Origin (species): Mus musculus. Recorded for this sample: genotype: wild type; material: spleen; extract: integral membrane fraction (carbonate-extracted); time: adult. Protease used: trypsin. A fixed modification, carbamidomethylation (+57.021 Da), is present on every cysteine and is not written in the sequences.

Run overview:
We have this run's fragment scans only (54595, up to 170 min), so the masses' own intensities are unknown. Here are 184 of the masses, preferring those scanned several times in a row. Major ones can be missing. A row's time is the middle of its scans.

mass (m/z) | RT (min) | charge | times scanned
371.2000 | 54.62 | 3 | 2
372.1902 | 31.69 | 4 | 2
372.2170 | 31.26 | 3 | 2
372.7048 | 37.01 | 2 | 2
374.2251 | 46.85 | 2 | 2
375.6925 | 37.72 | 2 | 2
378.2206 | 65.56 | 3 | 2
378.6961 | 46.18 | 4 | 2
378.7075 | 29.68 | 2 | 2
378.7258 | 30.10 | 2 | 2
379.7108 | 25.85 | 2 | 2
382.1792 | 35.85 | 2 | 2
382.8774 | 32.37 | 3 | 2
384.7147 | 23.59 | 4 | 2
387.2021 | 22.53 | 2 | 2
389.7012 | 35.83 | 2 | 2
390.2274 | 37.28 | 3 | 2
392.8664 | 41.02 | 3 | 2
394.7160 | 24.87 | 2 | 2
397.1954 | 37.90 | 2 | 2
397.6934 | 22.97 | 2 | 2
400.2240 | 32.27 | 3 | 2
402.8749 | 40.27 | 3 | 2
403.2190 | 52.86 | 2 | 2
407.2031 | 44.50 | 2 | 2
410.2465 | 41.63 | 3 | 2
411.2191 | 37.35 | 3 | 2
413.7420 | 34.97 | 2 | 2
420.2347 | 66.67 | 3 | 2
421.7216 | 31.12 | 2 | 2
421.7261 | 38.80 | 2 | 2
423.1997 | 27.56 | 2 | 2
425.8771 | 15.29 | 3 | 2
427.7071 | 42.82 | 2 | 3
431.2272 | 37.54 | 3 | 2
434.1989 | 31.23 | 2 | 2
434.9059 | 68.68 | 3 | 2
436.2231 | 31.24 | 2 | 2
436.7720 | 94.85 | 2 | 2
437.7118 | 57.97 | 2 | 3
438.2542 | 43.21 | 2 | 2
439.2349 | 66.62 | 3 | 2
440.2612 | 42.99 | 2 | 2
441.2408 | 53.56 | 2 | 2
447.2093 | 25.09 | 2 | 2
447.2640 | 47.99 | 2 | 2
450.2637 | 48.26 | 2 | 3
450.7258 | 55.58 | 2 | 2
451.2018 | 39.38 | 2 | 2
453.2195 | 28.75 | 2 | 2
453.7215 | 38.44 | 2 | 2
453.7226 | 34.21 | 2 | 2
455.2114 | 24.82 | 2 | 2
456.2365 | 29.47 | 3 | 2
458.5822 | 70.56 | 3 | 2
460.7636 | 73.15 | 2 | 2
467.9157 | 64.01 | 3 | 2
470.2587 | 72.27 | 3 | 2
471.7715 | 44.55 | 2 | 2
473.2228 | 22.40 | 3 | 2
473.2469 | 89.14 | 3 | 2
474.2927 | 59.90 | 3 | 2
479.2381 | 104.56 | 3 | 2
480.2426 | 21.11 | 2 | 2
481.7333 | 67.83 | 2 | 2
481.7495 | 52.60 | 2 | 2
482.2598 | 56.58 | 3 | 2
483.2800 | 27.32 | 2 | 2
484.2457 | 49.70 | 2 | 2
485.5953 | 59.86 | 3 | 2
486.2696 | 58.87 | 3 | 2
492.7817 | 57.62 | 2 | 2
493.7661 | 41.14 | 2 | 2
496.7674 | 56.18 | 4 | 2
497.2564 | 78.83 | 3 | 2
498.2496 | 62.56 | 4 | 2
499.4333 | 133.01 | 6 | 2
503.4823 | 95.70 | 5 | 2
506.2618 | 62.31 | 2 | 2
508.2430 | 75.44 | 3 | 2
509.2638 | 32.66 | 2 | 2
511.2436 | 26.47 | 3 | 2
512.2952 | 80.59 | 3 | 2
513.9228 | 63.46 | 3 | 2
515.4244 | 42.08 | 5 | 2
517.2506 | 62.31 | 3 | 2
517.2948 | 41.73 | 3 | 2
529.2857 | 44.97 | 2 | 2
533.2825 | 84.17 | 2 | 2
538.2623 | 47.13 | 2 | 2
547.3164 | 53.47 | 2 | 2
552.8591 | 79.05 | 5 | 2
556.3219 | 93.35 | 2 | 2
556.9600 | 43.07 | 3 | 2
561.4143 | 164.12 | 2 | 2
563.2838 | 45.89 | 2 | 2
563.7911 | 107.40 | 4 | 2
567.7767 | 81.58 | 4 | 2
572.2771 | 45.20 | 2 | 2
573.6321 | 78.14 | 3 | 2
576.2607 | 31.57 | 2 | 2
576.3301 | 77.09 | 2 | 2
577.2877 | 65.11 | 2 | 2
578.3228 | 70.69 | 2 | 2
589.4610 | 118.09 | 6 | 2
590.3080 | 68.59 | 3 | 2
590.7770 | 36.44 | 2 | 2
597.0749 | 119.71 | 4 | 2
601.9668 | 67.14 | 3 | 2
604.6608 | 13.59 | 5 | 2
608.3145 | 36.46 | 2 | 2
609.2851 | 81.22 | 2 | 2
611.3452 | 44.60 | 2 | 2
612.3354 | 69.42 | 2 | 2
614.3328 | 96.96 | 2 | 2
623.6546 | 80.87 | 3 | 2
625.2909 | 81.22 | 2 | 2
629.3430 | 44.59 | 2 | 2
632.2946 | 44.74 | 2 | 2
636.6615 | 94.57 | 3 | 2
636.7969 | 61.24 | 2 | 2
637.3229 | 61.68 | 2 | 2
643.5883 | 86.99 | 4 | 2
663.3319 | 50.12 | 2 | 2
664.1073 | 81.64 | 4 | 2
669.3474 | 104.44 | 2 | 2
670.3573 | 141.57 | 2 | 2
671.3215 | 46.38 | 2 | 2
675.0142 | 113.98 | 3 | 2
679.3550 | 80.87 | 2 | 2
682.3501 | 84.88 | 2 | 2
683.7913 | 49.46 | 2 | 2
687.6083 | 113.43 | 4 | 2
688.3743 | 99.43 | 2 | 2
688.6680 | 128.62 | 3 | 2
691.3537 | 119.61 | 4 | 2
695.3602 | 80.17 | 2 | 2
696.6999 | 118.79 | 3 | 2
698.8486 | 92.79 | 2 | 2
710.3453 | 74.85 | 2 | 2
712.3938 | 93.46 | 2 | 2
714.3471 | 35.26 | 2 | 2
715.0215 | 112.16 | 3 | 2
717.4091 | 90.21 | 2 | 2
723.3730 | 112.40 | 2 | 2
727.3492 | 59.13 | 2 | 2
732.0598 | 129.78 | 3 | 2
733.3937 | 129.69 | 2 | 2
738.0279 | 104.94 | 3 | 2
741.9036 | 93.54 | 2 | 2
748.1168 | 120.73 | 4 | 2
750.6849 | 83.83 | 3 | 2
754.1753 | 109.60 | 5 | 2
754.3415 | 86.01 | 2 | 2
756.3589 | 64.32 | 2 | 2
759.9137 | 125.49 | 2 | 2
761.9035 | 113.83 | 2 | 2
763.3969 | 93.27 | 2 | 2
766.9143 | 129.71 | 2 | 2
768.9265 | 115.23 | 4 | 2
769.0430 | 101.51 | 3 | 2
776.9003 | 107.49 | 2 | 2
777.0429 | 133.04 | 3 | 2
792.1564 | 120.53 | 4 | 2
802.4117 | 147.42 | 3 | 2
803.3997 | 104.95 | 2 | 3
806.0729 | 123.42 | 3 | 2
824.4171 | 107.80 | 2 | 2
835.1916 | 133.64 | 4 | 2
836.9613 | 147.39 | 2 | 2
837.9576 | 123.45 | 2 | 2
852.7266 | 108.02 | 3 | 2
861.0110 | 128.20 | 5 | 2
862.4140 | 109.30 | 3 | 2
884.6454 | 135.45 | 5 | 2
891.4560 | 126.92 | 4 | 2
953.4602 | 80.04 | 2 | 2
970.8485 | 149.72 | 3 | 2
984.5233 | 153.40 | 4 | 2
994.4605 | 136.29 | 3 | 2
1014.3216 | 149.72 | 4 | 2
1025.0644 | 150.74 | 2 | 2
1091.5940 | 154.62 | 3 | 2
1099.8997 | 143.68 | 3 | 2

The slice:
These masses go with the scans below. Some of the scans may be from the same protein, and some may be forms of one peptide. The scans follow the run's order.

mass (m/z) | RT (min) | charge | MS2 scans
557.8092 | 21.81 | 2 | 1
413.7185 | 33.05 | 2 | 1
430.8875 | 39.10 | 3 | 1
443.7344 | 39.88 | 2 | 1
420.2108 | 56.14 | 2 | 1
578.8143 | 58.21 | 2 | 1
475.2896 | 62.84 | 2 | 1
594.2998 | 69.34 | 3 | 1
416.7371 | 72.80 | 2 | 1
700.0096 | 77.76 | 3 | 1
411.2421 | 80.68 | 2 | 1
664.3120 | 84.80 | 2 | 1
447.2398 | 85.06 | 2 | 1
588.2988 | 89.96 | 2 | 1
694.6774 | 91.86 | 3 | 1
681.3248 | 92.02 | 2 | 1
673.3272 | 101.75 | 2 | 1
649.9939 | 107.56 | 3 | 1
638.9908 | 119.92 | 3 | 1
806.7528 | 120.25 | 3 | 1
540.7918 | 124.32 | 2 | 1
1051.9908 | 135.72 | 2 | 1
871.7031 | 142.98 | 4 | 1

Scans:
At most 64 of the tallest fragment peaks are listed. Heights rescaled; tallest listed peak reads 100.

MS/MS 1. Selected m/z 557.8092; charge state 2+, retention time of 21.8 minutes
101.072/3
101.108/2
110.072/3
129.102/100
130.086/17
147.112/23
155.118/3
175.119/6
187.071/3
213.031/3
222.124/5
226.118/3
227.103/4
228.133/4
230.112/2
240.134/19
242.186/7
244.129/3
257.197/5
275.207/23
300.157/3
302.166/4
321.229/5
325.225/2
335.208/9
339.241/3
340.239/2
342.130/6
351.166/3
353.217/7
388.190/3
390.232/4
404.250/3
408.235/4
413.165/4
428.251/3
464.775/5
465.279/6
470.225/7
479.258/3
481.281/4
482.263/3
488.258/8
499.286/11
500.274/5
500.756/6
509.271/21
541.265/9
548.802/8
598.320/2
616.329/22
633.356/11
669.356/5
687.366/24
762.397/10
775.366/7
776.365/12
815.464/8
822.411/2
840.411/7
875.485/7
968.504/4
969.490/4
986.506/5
Suggested sequence: ADIKAPEDKK
Probability: 90%
Competing matches: none in contention
From: ATP synthase F(1) complex subunit gamma, mitochondrial (Atp5f1c, Q91VR2)
Ion assignments:
101.108: imm. K
129.102: y1-H2O
130.086: y1-NH3
147.112: y1
187.071: b2
257.197: y2-H2O
275.207: y2
300.157: b3
342.130: int. PED
390.232: y3
408.235: y7^2+
413.165: int. APED
428.251: b4
464.775: y8^2+
465.279: y8^2+ isotope
470.225: int. PEDK
481.281: b5-H2O
482.263: b5-NH3
499.286: b5
548.802: p-H2O^2+
598.320: y5-H2O
616.329: y5
669.356: y6-H2O
687.366: y6
815.464: y7
840.411: b8
968.504: b9

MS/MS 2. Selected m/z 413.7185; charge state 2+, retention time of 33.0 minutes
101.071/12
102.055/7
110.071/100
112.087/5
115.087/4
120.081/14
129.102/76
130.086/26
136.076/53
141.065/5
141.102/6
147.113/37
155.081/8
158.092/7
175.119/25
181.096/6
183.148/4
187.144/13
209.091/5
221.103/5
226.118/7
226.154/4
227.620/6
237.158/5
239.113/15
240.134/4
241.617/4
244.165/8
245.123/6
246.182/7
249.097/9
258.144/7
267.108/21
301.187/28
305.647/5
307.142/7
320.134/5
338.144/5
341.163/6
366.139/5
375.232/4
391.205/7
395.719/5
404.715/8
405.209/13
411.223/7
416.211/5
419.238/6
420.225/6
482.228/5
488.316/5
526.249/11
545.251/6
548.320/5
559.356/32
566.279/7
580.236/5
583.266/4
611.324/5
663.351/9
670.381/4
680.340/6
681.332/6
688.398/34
Suggested sequence: KATDTYK
Probability: 75%
Competing matches: none in contention
From: F-BAR domain only protein 2 (Fcho2, Q3UQN2), if the peptide is right
Ion assignments:
129.102: y1-H2O
130.086: y1-NH3
136.076: imm. Y
147.113: y1
301.187: b3
404.715: p-H2O^2+
405.209: p-NH3^2+
411.223: y3
416.211: b4
526.249: y4

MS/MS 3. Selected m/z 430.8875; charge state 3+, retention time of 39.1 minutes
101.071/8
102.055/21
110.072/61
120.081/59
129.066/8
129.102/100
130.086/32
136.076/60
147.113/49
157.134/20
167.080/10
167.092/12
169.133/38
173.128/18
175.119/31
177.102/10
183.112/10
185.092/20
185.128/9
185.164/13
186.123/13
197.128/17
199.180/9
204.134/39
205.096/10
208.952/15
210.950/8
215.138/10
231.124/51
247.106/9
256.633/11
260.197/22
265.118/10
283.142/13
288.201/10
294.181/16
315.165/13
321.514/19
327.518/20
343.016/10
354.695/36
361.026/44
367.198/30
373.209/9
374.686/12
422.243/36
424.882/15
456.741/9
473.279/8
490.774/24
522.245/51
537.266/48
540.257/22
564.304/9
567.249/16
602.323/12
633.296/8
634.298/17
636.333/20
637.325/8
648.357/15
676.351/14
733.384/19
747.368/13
Suggested sequence: EYKHPVGFEGK
Probability: 99%
Competing matches: none in contention
From: Dimethylaniline monooxygenase [N-oxide-forming] 2 (Fmo2, Q8K2I3)
Ion assignments:
102.055: a1
110.072: imm. H
120.081: imm. F
129.102: y1-H2O
130.086: y1-NH3
136.076: imm. Y
147.113: y1
167.092: y3^2+
186.123: y2-H2O
204.134: y2
265.118: a2
315.165: y3-H2O
367.198: y7^2+
424.882: p-H2O^3+
490.774: y9-H2O^2+
537.266: y5
540.257: b4-H2O
636.333: y6
733.384: y7

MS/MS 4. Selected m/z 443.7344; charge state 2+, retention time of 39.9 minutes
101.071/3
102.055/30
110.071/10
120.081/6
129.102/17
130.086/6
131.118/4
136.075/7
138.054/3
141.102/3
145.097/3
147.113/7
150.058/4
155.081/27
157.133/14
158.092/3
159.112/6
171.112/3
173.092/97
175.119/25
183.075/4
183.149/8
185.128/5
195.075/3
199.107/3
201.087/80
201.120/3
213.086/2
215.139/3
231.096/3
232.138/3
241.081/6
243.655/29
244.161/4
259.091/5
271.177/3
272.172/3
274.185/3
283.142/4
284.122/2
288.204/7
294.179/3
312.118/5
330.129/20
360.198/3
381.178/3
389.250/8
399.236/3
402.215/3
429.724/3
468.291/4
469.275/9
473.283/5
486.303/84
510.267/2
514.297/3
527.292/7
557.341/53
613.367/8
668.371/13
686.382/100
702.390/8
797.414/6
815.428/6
Suggested sequence: AEEAPTLR
Probability: 99%
Competing matches: none in contention
From: Protein disulfide-isomerase A2 (Pdia2, D3Z6P0)
Ion assignments:
102.055: imm. E
158.092: y1-NH3
171.112: int. PT-CO
173.092: a2
175.119: y1
183.075: b2-H2O
199.107: int. PT
201.087: b2
215.139: int. TL
231.096: int. EE-CO
241.081: int. EE-H2O
243.655: y4^2+
259.091: int. EE
271.177: y2-NH3
288.204: y2
312.118: b3-H2O
330.129: b3
389.250: y3
468.291: y4-H2O
469.275: y4-NH3
486.303: y4
557.341: y5
668.371: y6-H2O
686.382: y6
797.414: y7-H2O
815.428: y7

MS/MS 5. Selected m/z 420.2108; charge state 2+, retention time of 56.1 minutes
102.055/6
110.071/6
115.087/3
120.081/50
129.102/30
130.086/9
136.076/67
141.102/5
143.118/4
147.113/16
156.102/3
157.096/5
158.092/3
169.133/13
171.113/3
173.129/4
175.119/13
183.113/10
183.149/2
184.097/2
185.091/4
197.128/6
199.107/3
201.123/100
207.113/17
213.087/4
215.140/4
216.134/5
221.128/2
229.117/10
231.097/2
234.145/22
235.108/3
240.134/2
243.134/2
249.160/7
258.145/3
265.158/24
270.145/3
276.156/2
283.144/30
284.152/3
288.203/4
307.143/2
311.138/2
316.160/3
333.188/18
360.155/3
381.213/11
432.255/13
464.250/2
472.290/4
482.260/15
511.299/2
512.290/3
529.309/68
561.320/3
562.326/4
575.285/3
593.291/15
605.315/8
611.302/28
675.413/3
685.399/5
Suggested sequence: DLETFSK
Probability: 98%
Competing matches: none in contention
From: Protein disulfide-isomerase A2 (Pdia2, D3Z6P0) (or a close relative)
Ion assignments:
102.055: imm. E
120.081: imm. F
129.102: y1-H2O
130.086: y1-NH3
147.113: y1
201.123: a2
216.134: y2-H2O
229.117: b2
234.145: y2
381.213: y3
464.250: y4-H2O
482.260: y4
593.291: y5-H2O
611.302: y5

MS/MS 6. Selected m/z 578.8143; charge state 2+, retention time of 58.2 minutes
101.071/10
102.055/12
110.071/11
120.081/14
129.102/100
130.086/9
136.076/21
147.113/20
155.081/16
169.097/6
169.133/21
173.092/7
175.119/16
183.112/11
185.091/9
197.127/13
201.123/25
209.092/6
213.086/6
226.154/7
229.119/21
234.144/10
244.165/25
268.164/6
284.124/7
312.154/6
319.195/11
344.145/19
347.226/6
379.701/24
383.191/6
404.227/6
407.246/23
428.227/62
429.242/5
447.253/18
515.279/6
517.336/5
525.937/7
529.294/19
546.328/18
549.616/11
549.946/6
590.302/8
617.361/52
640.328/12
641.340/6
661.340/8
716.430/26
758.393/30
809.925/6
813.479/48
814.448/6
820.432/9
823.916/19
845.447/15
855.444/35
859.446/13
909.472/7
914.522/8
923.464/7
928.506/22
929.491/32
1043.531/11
Suggested sequence: LDDPVAVQTAK
Probability: 99%
Competing matches: none in contention
From: Serine/threonine-protein kinase VRK2 (Vrk2, Q8BN21)
Ion assignments:
101.071: imm. Q
129.102: y1-H2O
130.086: y1-NH3
147.113: y1
201.123: a2
229.119: b2
268.164: int. PVA
312.154: int. DPV
319.195: y3
344.145: b3
383.191: int. DPVA
407.246: y8^2+
429.242: y4-H2O
447.253: y4
529.294: y5-NH3
546.328: y5
617.361: y6
716.430: y7
813.479: y8
820.432: b8-H2O
928.506: y9
1043.531: y10

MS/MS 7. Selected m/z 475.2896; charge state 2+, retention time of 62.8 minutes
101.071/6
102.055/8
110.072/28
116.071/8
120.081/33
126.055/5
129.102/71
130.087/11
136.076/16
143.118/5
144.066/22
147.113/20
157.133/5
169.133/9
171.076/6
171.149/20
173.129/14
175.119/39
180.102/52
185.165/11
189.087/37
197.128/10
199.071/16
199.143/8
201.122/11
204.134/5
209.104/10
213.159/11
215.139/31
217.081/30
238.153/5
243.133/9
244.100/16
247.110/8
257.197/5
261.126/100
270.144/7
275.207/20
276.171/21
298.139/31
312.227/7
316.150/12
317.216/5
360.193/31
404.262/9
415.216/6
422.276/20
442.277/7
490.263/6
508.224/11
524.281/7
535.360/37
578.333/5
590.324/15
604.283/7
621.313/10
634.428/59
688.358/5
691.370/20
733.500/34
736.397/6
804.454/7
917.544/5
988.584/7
Suggested sequence: DTVVLFKK
Probability: 99%
Competing matches: none in contention
From: Protein disulfide-isomerase A2 (Pdia2, D3Z6P0)
Ion assignments:
120.081: imm. F
129.102: y1-H2O
130.087: y1-NH3
147.113: y1
189.087: a2
199.071: b2-H2O
217.081: b2
257.197: y2-H2O
275.207: y2
298.139: b3-H2O
312.227: int. VVL
316.150: b3
404.262: y3-H2O
415.216: b4
422.276: y3
535.360: y4
634.428: y5
733.500: y6

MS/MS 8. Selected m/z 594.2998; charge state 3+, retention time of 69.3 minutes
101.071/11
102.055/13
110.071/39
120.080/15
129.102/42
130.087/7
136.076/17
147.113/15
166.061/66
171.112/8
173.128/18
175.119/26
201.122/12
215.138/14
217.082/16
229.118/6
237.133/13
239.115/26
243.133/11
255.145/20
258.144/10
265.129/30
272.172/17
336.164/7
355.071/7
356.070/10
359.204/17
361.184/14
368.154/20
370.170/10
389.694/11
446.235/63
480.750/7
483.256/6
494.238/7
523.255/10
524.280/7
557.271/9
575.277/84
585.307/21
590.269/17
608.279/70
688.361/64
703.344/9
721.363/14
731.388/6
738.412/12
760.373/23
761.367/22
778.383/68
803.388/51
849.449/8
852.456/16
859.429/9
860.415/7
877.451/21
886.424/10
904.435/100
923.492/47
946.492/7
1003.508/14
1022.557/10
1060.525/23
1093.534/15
Suggested sequence: HTPTGNLGVTDLESSPR
Probability: 99%
Competing matches: none in contention
From: Serine/threonine-protein kinase VRK2 (Vrk2, Q8BN21)
Ion assignments:
102.055: imm. E
110.071: imm. H
171.112: int. LG
173.128: int. VT-CO
175.119: y1
201.122: int. VT
215.138: int. LE-CO
217.082: int. TD
229.118: int. DL
239.115: b2
243.133: int. LE
255.145: y2-NH3
258.144: int. GVT
272.172: y2
336.164: b3
359.204: y3
361.184: b7^2+
370.170: int. PTGN
389.694: b8^2+
446.235: y4
480.750: b10-H2O^2+
483.256: int. PTGNL
494.238: b5
557.271: y5-H2O
575.277: y5
590.269: b6-H2O
608.279: b6
688.361: y6
703.344: b7-H2O
721.363: b7
760.373: b8-H2O
778.383: b8
803.388: y7
877.451: b9
886.424: y8-H2O
904.435: y8
1003.508: y9
1060.525: y10
1093.534: b11

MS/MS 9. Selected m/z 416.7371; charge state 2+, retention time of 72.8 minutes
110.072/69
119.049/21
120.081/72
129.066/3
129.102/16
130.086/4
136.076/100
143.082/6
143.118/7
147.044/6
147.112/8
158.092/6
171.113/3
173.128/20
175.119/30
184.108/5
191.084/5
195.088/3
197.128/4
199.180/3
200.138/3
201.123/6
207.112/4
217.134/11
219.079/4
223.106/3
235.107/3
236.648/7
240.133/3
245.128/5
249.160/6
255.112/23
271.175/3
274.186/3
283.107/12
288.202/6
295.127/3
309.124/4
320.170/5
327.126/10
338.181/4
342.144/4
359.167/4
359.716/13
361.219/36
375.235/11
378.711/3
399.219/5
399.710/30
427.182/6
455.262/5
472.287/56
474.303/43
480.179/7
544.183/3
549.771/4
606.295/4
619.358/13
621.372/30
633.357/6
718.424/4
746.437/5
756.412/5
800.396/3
Suggested sequence: NPFLSVR
Probability: 99%
Competing matches: none in contention
From: ATP-dependent zinc metalloprotease YME1L1 (Yme1l1, O88967)
Ion assignments:
120.081: imm. F
158.092: y1-NH3
175.119: y1
184.108: a2
274.186: y2
342.144: b3-NH3
359.167: b3
359.716: y6^2+
361.219: y3
474.303: y4
621.372: y5
718.424: y6
Probably mixed in: YSLHGSM[+15.9949]DHFPSLR (4+), giving y2 288.202, y3 375.235, y4 472.287, y5 619.358, y6 756.412

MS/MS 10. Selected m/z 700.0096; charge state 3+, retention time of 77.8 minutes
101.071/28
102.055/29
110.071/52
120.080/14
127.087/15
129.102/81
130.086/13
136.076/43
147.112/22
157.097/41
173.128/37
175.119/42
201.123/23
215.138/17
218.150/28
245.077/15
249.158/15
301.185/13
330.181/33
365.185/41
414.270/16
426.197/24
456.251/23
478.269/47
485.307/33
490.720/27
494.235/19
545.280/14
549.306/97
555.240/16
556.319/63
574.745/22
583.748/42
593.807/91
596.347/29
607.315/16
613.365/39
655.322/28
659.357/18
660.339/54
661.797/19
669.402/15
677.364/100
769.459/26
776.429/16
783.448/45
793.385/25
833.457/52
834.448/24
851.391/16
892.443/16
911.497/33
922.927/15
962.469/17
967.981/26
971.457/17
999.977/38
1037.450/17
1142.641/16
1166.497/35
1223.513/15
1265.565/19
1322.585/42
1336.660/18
Suggested sequence: VGPSATHLEDEEGVQALM[+15.9949]AK
Probability: 99%
Competing matches: none in contention
From: Protein disulfide-isomerase A2 (Pdia2, D3Z6P0)
Ion assignments:
101.071: imm. Q
102.055: imm. E
110.071: imm. H
129.102: a2
130.086: y1-NH3
147.112: y1
157.097: b2
201.123: y2-NH3
218.150: y2
245.077: int. ED
301.185: y3-CH4SO
365.185: y3
414.270: y4-CH4SO
478.269: y4
485.307: y5-CH4SO
494.235: int. PSATH
549.306: y5
607.315: int. PSATHL
613.365: y6-CH4SO
660.339: y6-NH3
661.797: b13^2+
677.364: y6
769.459: y8-CH4SO
776.429: y7
793.385: y14^2+
833.457: y8
892.443: b9
922.927: y17^2+
962.469: y18-H2O^2+
967.981: y19-CH4SO^2+
971.457: y18^2+
999.977: y19^2+
1265.565: b12
1322.585: b13

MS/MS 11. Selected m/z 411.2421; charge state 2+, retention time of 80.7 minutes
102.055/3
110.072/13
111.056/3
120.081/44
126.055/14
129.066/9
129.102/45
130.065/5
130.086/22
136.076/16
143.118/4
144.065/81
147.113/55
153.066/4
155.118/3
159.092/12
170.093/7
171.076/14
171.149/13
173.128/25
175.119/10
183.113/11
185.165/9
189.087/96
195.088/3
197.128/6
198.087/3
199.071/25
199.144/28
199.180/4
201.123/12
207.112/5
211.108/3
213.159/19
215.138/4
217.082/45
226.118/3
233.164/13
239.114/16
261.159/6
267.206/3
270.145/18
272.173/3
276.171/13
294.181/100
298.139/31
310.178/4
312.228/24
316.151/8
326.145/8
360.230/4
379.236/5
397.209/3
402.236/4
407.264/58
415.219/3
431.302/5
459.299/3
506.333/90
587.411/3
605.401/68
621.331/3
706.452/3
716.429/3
Against scan 7, this peptide measures about 128.10 Da lighter. Recurring here: scan 7's b2, b3, b4 and y1. Moved by the same mass: scan 7's y3 to 294.181 (y2 here), y4 to 407.264 (y3 here), y5 to 506.333 (y4 here), y6 to 605.401 (y5 here).
Suggested sequence: DTVVLFK
Probability: 99%
Competing matches: none in contention
From: Protein disulfide-isomerase A2 (Pdia2, D3Z6P0)
Ion assignments:
120.081: imm. F
129.102: y1-H2O
130.086: y1-NH3
147.113: y1
171.149: int. VV-CO
173.128: int. TV-CO
183.113: int. TV-H2O
185.165: int. VL-CO
189.087: a2
199.071: b2-H2O
199.144: int. VV
201.123: int. TV
213.159: int. VL
217.082: b2
233.164: int. LF-CO
261.159: int. LF
276.171: y2-H2O
294.181: y2
298.139: b3-H2O
312.228: int. VVL
316.151: b3
360.230: int. VLF
397.209: b4-H2O
402.236: p-H2O^2+
407.264: y3
415.219: b4
459.299: int. VVLF
506.333: y4
605.401: y5
706.452: y6

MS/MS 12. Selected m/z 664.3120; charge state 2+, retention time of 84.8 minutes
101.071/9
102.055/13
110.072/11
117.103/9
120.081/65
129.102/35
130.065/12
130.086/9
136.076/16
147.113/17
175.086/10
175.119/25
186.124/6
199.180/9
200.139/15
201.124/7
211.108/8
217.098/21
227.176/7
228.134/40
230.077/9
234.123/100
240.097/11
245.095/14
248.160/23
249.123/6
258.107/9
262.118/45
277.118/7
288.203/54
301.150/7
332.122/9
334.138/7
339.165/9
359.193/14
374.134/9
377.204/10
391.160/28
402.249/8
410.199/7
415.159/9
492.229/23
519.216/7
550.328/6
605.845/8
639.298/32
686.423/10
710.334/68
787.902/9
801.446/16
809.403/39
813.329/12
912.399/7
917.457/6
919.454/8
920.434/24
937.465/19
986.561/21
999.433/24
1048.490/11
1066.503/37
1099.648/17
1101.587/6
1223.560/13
Suggested sequence: NFEQVAFDETK
Probability: 99%
Competing matches: none in contention
From: Protein disulfide-isomerase A2 (Pdia2, D3Z6P0)
Ion assignments:
101.071: imm. Q
102.055: imm. E
120.081: imm. F
129.102: y1-H2O
130.086: y1-NH3
147.113: y1
200.139: int. QV-CO
228.134: int. QV
234.123: a2
240.097: int. EQ-H2O
245.095: b2-NH3
248.160: y2
249.123: int. FE-CO
258.107: int. EQ
262.118: b2
277.118: int. FE
334.138: int. AFD
359.193: y3-H2O
374.134: b3-NH3
377.204: y3
391.160: b3
492.229: y4
519.216: b4
639.298: y5
710.334: y6
809.403: y7
919.454: y8-H2O
920.434: y8-NH3
937.465: y8
1048.490: y9-H2O
1066.503: y9

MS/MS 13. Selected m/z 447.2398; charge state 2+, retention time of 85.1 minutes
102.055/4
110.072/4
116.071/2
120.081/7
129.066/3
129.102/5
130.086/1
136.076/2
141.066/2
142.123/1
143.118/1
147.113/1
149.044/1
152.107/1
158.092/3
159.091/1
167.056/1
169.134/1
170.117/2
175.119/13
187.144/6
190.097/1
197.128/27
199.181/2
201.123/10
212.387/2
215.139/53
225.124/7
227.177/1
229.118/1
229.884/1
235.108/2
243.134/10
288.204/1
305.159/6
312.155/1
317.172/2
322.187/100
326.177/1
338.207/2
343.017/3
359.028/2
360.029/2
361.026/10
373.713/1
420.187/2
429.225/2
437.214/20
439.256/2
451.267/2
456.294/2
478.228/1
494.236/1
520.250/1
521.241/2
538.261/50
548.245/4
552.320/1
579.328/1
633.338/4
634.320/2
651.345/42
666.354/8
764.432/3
Suggested sequence: ELLTDFR
Probability: 99%
Competing matches: none in contention
From: Protein disulfide-isomerase A2 (Pdia2, D3Z6P0)
Ion assignments:
102.055: a1
120.081: imm. F
158.092: y1-NH3
175.119: y1
199.181: int. LL-CO
215.139: a2
225.124: b2-H2O
227.177: int. LL
243.134: b2
305.159: y2-NH3
317.172: y5-H2O^2+
322.187: y2
326.177: y5^2+
338.207: b3-H2O
373.713: y6-H2O^2+
420.187: y3-NH3
437.214: y3
439.256: b4-H2O
520.250: y4-H2O
521.241: y4-NH3
538.261: y4
633.338: y5-H2O
634.320: y5-NH3
651.345: y5
764.432: y6

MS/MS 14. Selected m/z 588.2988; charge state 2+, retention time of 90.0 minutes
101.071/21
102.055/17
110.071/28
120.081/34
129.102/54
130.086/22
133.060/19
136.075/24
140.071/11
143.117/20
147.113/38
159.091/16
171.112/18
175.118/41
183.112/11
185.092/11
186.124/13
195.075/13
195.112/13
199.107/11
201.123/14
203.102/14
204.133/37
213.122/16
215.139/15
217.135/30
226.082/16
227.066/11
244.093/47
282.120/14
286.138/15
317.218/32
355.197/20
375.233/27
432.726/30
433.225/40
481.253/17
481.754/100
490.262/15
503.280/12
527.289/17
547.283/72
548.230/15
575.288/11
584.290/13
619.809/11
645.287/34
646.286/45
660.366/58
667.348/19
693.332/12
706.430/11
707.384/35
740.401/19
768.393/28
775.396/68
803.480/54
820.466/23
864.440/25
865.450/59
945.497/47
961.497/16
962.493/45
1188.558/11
Suggested sequence: ETGLDLGDLSR
Probability: 99%
Competing matches: none in contention
From: Protein disulfide-isomerase A2 (Pdia2, D3Z6P0)
Ion assignments:
102.055: a1
175.118: y1
203.102: a2
286.138: int. GLD
375.233: y3
490.262: y4
547.283: y5
660.366: y6
775.396: y7
945.497: y9

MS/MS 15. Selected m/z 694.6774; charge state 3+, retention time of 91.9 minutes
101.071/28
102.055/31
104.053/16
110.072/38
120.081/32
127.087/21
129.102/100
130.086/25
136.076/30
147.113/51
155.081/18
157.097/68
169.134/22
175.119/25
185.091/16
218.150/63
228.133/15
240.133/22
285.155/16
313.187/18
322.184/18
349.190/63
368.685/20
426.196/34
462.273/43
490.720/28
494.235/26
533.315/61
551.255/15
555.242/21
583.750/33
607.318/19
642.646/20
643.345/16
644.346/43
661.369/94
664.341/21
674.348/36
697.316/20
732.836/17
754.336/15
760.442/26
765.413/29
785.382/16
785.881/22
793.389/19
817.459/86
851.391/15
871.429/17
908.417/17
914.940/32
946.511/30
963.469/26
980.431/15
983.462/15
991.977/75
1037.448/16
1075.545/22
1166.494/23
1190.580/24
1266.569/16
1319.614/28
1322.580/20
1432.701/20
Against scan 10, this peptide measures about 16.00 Da lighter. Recurring here: that scan's b2, b13, y1 and y2. Moved by the same mass: scan 10's y3 to 349.190, y4 to 462.273, y5 to 533.315, y6 to 661.369, y7 to 760.442.
Suggested sequence: VGPSATHLEDEEGVQALMAK
Probability: 99%
Competing matches: none in contention
From: Protein disulfide-isomerase A2 (Pdia2, D3Z6P0)
Ion assignments:
101.071: imm. Q
102.055: imm. E
104.053: imm. M
110.072: imm. H
127.087: int. GP-CO
129.102: a2
130.086: y1-NH3
147.113: y1
155.081: int. GP
157.097: b2
185.091: int. PS
218.150: y2
228.133: int. VQ
285.155: int. GVQ
313.187: int. QAL
349.190: y3
462.273: y4
494.235: int. PSATH
533.315: y5
607.318: int. PSATHL
642.646: y18^3+
644.346: y6-NH3
661.369: y6
760.442: y7
785.382: y14^2+
785.881: y14^2+ isotope
817.459: y8
871.429: y16^2+
914.940: y17^2+
963.469: y18^2+
983.462: y19-NH3^2+
991.977: y19^2+
1075.545: y10
1190.580: y11
1319.614: y12
1322.580: b13
1432.701: y13

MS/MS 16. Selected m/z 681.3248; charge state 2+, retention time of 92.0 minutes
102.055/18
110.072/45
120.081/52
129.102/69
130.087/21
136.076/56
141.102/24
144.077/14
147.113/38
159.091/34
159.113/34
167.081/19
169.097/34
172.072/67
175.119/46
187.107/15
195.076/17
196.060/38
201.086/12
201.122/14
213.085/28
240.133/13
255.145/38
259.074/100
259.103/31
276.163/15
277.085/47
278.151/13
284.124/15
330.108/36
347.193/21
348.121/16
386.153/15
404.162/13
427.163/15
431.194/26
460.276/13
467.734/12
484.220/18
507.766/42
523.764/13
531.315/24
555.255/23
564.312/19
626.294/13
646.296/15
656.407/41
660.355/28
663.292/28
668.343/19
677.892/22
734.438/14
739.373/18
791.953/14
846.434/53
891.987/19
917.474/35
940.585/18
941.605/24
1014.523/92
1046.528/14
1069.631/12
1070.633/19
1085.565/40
Suggested sequence: EM[+15.9949]APAWEALAEK
Probability: 99%
Competing matches: none in contention
From: Protein disulfide-isomerase A2 (Pdia2, D3Z6P0)
Ion assignments:
102.055: a1
129.102: y1-H2O
130.087: y1-NH3
147.113: y1
159.091: imm. W
213.085: b2-CH4SO
240.133: int. APA
259.074: b2-H2O
277.085: b2
284.124: b3-CH4SO
330.108: b3-H2O
347.193: y3
348.121: b3
427.163: b4-H2O
460.276: y4
484.220: int. PAWE
507.766: y9^2+
531.315: y5
555.255: int. PAWEA
660.355: y6
668.343: int. PAWEAL
846.434: y7
917.474: y8
1014.523: y9
1085.565: y10

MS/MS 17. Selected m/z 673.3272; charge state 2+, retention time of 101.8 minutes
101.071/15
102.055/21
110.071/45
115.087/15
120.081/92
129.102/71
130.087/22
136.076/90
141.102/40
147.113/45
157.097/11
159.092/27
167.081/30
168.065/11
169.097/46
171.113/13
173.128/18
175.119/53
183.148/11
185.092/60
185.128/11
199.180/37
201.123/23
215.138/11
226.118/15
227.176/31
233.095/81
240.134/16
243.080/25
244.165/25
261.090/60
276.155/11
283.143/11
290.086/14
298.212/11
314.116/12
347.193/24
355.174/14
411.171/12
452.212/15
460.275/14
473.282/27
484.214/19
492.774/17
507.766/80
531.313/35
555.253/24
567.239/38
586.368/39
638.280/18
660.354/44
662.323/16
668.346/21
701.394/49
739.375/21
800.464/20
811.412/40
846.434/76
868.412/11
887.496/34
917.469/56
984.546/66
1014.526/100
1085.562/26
Against scan 16, the neutral mass is about 16.00 Da lighter. The peaks in common include that scan's y4, y5, y6, y7, y8, y9, y9^2+ and y10. Moved by the same mass: that scan's b2 to 261.090.
Suggested sequence: EMAPAWEALAEK
Probability: 99%
Competing matches: none in contention
From: Protein disulfide-isomerase A2 (Pdia2, D3Z6P0)
Ion assignments:
102.055: a1
129.102: y1-H2O
130.087: y1-NH3
147.113: y1
159.092: imm. W
233.095: a2
240.134: int. APA
243.080: b2-H2O
261.090: b2
276.155: y2
314.116: b3-H2O
347.193: y3
355.174: int. PAW
411.171: b4-H2O
460.275: y4
507.766: y9^2+
531.313: y5
555.253: int. PAWEA
660.354: y6
846.434: y7
917.469: y8
1014.526: y9
1085.562: y10
Probably mixed in: ILATPPQEDAPSVDIANIR (3+), giving y1 175.119, b2 227.176, b3 298.212, y4 473.282, y5 586.368, y6 701.394, y7 800.464, y8 887.496, y9 984.546

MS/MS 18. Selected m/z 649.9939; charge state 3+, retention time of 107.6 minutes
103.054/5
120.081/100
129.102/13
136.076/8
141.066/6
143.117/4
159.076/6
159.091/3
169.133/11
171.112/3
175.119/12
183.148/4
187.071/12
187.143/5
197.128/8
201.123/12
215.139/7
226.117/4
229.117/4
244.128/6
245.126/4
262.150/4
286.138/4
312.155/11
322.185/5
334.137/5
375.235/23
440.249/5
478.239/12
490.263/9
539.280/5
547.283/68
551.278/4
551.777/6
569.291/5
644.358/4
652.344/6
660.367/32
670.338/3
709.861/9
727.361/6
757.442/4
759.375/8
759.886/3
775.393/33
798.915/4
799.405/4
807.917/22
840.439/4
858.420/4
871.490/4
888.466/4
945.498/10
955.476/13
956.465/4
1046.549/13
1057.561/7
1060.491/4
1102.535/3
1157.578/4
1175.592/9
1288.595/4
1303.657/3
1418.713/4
Relative to scan 14, this peptide measures about 772.38 Da heavier. Shared peaks include that scan's y1, y3, y4, y5, y6, y7 and y9.
Suggested sequence: ADFPVDKETGLDLGDLSR
Probability: 99%
Competing matches: none in contention
From: Protein disulfide-isomerase A2 (Pdia2, D3Z6P0)
Ion assignments:
120.081: imm. F
143.117: int. GL-CO
159.076: a2
169.133: int. PV-CO
171.112: int. GL
175.119: y1
187.071: b2
197.128: int. PV
201.123: int. LS
229.117: int. LD
244.128: int. DK
245.126: y2-NH3
262.150: y2
286.138: int. GLD
312.155: int. PVD
334.137: b3
375.235: y3
440.249: int. PVDK
490.263: y4
547.283: y5
569.291: int. PVDKE
652.344: y12^2+
660.367: y6
670.338: int. PVDKET
709.861: y13^2+
775.393: y7
798.915: y15-H2O^2+
799.405: y15-NH3^2+
807.917: y15^2+
888.466: y8
945.498: y9
1046.549: y10
1060.491: b10
1157.578: y11-H2O
1175.592: y11
1288.595: b12
1418.713: y13

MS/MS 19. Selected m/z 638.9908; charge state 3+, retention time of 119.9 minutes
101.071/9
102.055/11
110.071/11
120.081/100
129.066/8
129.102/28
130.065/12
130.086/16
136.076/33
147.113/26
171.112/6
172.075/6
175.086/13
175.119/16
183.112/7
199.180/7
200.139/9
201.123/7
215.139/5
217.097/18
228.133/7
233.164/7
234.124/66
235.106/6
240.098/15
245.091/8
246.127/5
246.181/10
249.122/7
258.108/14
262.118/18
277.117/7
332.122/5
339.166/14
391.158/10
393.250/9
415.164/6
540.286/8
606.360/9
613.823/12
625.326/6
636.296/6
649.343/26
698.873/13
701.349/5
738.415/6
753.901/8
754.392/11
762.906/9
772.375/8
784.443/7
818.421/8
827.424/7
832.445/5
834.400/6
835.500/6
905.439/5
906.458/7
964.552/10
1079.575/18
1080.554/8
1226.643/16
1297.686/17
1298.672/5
Against scan 12, this peptide measures about 587.34 Da heavier. Recurring here: that scan's b2, b3 and y1. Moved by the same mass: scan 12's y2 to 835.500 (y7 here), y3 to 964.552 (y8 here), y4 to 1079.575 (y9 here), y5 to 1226.643 (y10 here), y6 to 1297.686 (y11 here).
Suggested sequence: NFEQVAFDETKNVFVK
Probability: 99%
Competing matches: none in contention
From: Protein disulfide-isomerase A2 (Pdia2, D3Z6P0)
Ion assignments:
101.071: imm. Q
102.055: imm. E
120.081: imm. F
129.102: y1-H2O
130.086: y1-NH3
147.113: y1
171.112: int. VA
200.139: int. QV-CO
228.133: int. QV
234.124: a2
240.098: int. EQ-H2O
245.091: b2-NH3
246.181: y2
249.122: int. FE-CO
258.108: int. EQ
262.118: b2
277.117: int. FE
391.158: b3
393.250: y3
540.286: y9^2+
606.360: y5
613.823: y10^2+
649.343: y11^2+
698.873: y12^2+
753.901: y13-H2O^2+
754.392: y13-NH3^2+
762.906: y13^2+
818.421: y14-H2O^2+
827.424: y14^2+
835.500: y7
964.552: y8
1079.575: y9
1226.643: y10
1297.686: y11

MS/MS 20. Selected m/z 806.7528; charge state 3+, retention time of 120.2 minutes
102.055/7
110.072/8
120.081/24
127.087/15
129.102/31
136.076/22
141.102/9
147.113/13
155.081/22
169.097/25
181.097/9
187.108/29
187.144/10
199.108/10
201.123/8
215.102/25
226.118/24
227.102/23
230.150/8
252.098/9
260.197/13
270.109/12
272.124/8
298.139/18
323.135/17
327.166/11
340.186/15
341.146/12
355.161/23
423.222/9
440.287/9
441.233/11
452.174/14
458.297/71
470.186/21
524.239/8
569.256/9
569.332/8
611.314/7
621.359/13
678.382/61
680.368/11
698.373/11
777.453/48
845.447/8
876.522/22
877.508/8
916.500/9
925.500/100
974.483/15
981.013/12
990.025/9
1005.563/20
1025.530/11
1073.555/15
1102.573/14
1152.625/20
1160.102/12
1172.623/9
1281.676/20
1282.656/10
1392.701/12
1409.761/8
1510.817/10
Suggested sequence: VDGPAEPELTKEFEVVGYPTLK
Probability: 99%
Competing matches: none in contention
From: Protein disulfide-isomerase A2 (Pdia2, D3Z6P0)
Ion assignments:
102.055: imm. E
120.081: imm. F
127.087: int. GP-CO
129.102: y1-H2O
136.076: imm. Y
141.102: int. PA-CO
147.113: y1
155.081: int. GP
169.097: int. PA
181.097: int. PT-H2O
187.108: a2
199.108: int. PT
215.102: b2
226.118: int. GPA
227.102: int. EP
230.150: int. TK
260.197: y2
270.109: int. DGP
272.124: b3
298.139: int. PAE
340.186: int. PEL
341.146: int. DGPA
355.161: int. GPAE
440.287: y4-H2O
441.233: int. PELT
458.297: y4
569.256: b6
569.332: int. PELTK
621.359: y5
678.382: y6
698.373: int. PELTKE
777.453: y7
876.522: y8
916.500: y16-H2O^2+
925.500: y16^2+
981.013: y17-H2O^2+
990.025: y17^2+
1005.563: y9
1025.530: y18^2+
1102.573: y20^2+
1152.625: y10
1160.102: y21^2+
1281.676: y11
1409.761: y12
1510.817: y13

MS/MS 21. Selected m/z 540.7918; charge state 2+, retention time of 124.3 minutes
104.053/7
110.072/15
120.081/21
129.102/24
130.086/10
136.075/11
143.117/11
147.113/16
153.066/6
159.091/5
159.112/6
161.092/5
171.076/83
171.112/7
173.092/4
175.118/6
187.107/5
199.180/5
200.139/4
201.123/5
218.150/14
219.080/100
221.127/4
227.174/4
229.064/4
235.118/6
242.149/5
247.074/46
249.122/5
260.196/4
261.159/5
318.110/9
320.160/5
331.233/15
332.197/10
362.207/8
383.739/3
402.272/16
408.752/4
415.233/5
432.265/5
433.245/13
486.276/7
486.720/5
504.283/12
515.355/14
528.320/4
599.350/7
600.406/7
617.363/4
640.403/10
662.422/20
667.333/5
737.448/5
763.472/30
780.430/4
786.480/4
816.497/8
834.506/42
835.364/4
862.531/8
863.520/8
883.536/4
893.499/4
Suggested sequence: DMATFLALAK
Probability: 99%
Competing matches: none in contention
From: Protein disulfide-isomerase A2 (Pdia2, D3Z6P0)
Ion assignments:
104.053: imm. M
120.081: imm. F
129.102: y1-H2O
130.086: y1-NH3
147.113: y1
173.092: int. AT
200.139: y2-H2O
201.123: y2-NH3
218.150: y2
219.080: a2
221.127: int. TF-CO
229.064: b2-H2O
247.074: b2
249.122: int. TF
261.159: int. FL
318.110: b3
320.160: int. ATF
331.233: y3
332.197: int. FLA
362.207: int. TFL
402.272: y4
408.752: y8-H2O^2+
433.245: int. ATFL
515.355: y5
662.422: y6
763.472: y7
816.497: y8-H2O
834.506: y8

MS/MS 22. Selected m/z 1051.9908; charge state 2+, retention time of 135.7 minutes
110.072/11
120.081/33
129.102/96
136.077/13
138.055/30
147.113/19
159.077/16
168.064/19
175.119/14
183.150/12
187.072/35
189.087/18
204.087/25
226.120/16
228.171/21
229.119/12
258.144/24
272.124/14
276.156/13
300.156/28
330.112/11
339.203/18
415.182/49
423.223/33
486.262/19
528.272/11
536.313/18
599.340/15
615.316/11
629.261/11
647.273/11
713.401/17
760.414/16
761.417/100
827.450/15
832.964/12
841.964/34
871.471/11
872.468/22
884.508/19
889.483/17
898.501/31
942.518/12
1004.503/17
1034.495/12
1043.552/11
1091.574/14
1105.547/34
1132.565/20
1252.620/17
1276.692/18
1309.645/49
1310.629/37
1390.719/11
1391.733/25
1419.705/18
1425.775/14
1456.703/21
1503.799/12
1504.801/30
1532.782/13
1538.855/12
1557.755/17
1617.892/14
Suggested sequence: DALDMTFGFTDQPQLFEK
Probability: 99%
Competing matches: none in contention
From: Protein disulfide-isomerase A2 (Pdia2, D3Z6P0)
Ion assignments:
120.081: imm. F
129.102: y1-H2O
147.113: y1
159.077: a2
187.072: b2
226.120: int. QP
229.119: int. LD
258.144: y2-H2O
276.156: y2
300.156: b3
339.203: int. PQL
415.182: b4
423.223: y3
536.313: y4
615.316: int. PQLFE
629.261: b6-H2O
647.273: b6
761.417: y6
871.471: y7-H2O
889.483: y7
1004.503: y8
1105.547: y9
1252.620: y10
1309.645: y11
1456.703: y12
1557.755: y13

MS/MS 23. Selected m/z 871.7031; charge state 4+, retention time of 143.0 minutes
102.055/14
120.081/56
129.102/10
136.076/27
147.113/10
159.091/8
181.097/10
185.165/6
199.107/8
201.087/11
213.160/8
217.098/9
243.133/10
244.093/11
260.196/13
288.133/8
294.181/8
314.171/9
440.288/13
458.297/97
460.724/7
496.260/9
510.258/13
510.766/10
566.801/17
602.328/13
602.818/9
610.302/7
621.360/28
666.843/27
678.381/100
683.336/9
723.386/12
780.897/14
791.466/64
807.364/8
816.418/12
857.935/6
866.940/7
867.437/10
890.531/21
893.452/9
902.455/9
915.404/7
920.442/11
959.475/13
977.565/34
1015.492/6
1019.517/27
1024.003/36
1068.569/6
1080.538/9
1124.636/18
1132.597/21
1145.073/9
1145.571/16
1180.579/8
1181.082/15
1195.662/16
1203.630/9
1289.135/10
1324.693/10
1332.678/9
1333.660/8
Suggested sequence: YKDREDIVIAELDATANELEAFSVLGYPTLK
Probability: 99%
Competing matches: none in contention
From: Protein disulfide-isomerase A2 (Pdia2, D3Z6P0)
Ion assignments:
102.055: imm. E
120.081: imm. F
129.102: y1-H2O
136.076: imm. Y
147.113: y1
181.097: int. PT-H2O
185.165: int. IV-CO
199.107: int. PT
201.087: int. AE
213.160: int. IV
243.133: int. EL
244.093: int. NE
260.196: y2
314.171: int. IAE
440.288: y4-H2O
458.297: y4
460.724: b7^2+
510.258: b8^2+
566.801: b9^2+
602.328: b10^2+
621.360: y5
666.843: b11^2+
678.381: y6
723.386: b12^2+
780.897: b13^2+
791.466: y7
807.364: b6
816.418: b14^2+
857.935: b15-H2O^2+
866.940: b15^2+
867.437: p-NH3^4+
890.531: y8
893.452: b16-H2O^2+
902.455: b16^2+
920.442: b7
959.475: b17^2+
977.565: y9
1015.492: b18-NH3^2+
1019.517: b8
1024.003: b18^2+
1080.538: b19^2+
1124.636: y10
1132.597: b9
1145.073: b20^2+
1145.571: b20^2+ isotope
1180.579: b21^2+
1181.082: b21^2+ isotope
1195.662: y11
1203.630: b10
1289.135: b23-NH3^2+
1324.693: y12
1332.678: b11

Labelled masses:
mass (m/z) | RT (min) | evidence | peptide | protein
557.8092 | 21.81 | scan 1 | ADIKAPEDKK | Atp5f1c
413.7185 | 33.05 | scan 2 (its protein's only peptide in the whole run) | KATDTYK (uncertain) | Fcho2, if the peptide is right (rests on one peptide)
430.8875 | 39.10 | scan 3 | EYKHPVGFEGK | Fmo2
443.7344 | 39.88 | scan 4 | AEEAPTLR | Pdia2
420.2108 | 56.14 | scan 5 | DLETFSK | Pdia2 (or a close relative)
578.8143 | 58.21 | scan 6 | LDDPVAVQTAK | Vrk2
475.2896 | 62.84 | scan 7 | DTVVLFKK | Pdia2
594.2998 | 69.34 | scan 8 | HTPTGNLGVTDLESSPR | Vrk2
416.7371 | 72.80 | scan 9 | NPFLSVR | Yme1l1
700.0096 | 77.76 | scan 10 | VGPSATHLEDEEGVQALM[+15.9949]AK | Pdia2
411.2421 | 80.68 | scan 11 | DTVVLFK | Pdia2
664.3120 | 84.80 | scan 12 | NFEQVAFDETK | Pdia2
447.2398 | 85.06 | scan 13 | ELLTDFR | Pdia2
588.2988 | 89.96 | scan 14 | ETGLDLGDLSR | Pdia2
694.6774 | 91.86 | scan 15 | VGPSATHLEDEEGVQALMAK | Pdia2
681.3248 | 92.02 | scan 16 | EM[+15.9949]APAWEALAEK | Pdia2
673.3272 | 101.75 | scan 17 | EMAPAWEALAEK | Pdia2
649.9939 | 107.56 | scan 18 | ADFPVDKETGLDLGDLSR | Pdia2
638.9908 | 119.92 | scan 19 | NFEQVAFDETKNVFVK | Pdia2
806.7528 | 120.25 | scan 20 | VDGPAEPELTKEFEVVGYPTLK | Pdia2
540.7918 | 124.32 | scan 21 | DMATFLALAK | Pdia2
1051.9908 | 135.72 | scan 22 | DALDMTFGFTDQPQLFEK | Pdia2
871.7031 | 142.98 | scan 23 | YKDREDIVIAELDATANELEAFSVLGYPTLK | Pdia2

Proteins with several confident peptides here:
- Scans 4, 5, 7, 10, 11, 12, 13, 14, 15, 16, 17, 18, 19, 20, 21, 22 and 23: 15 peptides of Protein disulfide-isomerase A2 (Pdia2, D3Z6P0). These scans cover residues 103-124, 154-173, 189-216, 222-229, 235-252, 295-301, 333-340, 400-415, 426-468 and 486-492 of its 527 residues. 1 of the peptides could also come from a close relative.
- Scans 6 and 8: 2 peptides of Serine/threonine-protein kinase VRK2 (Vrk2, Q8BN21). These scans cover residues 254-264 and 448-464 of its 503 residues.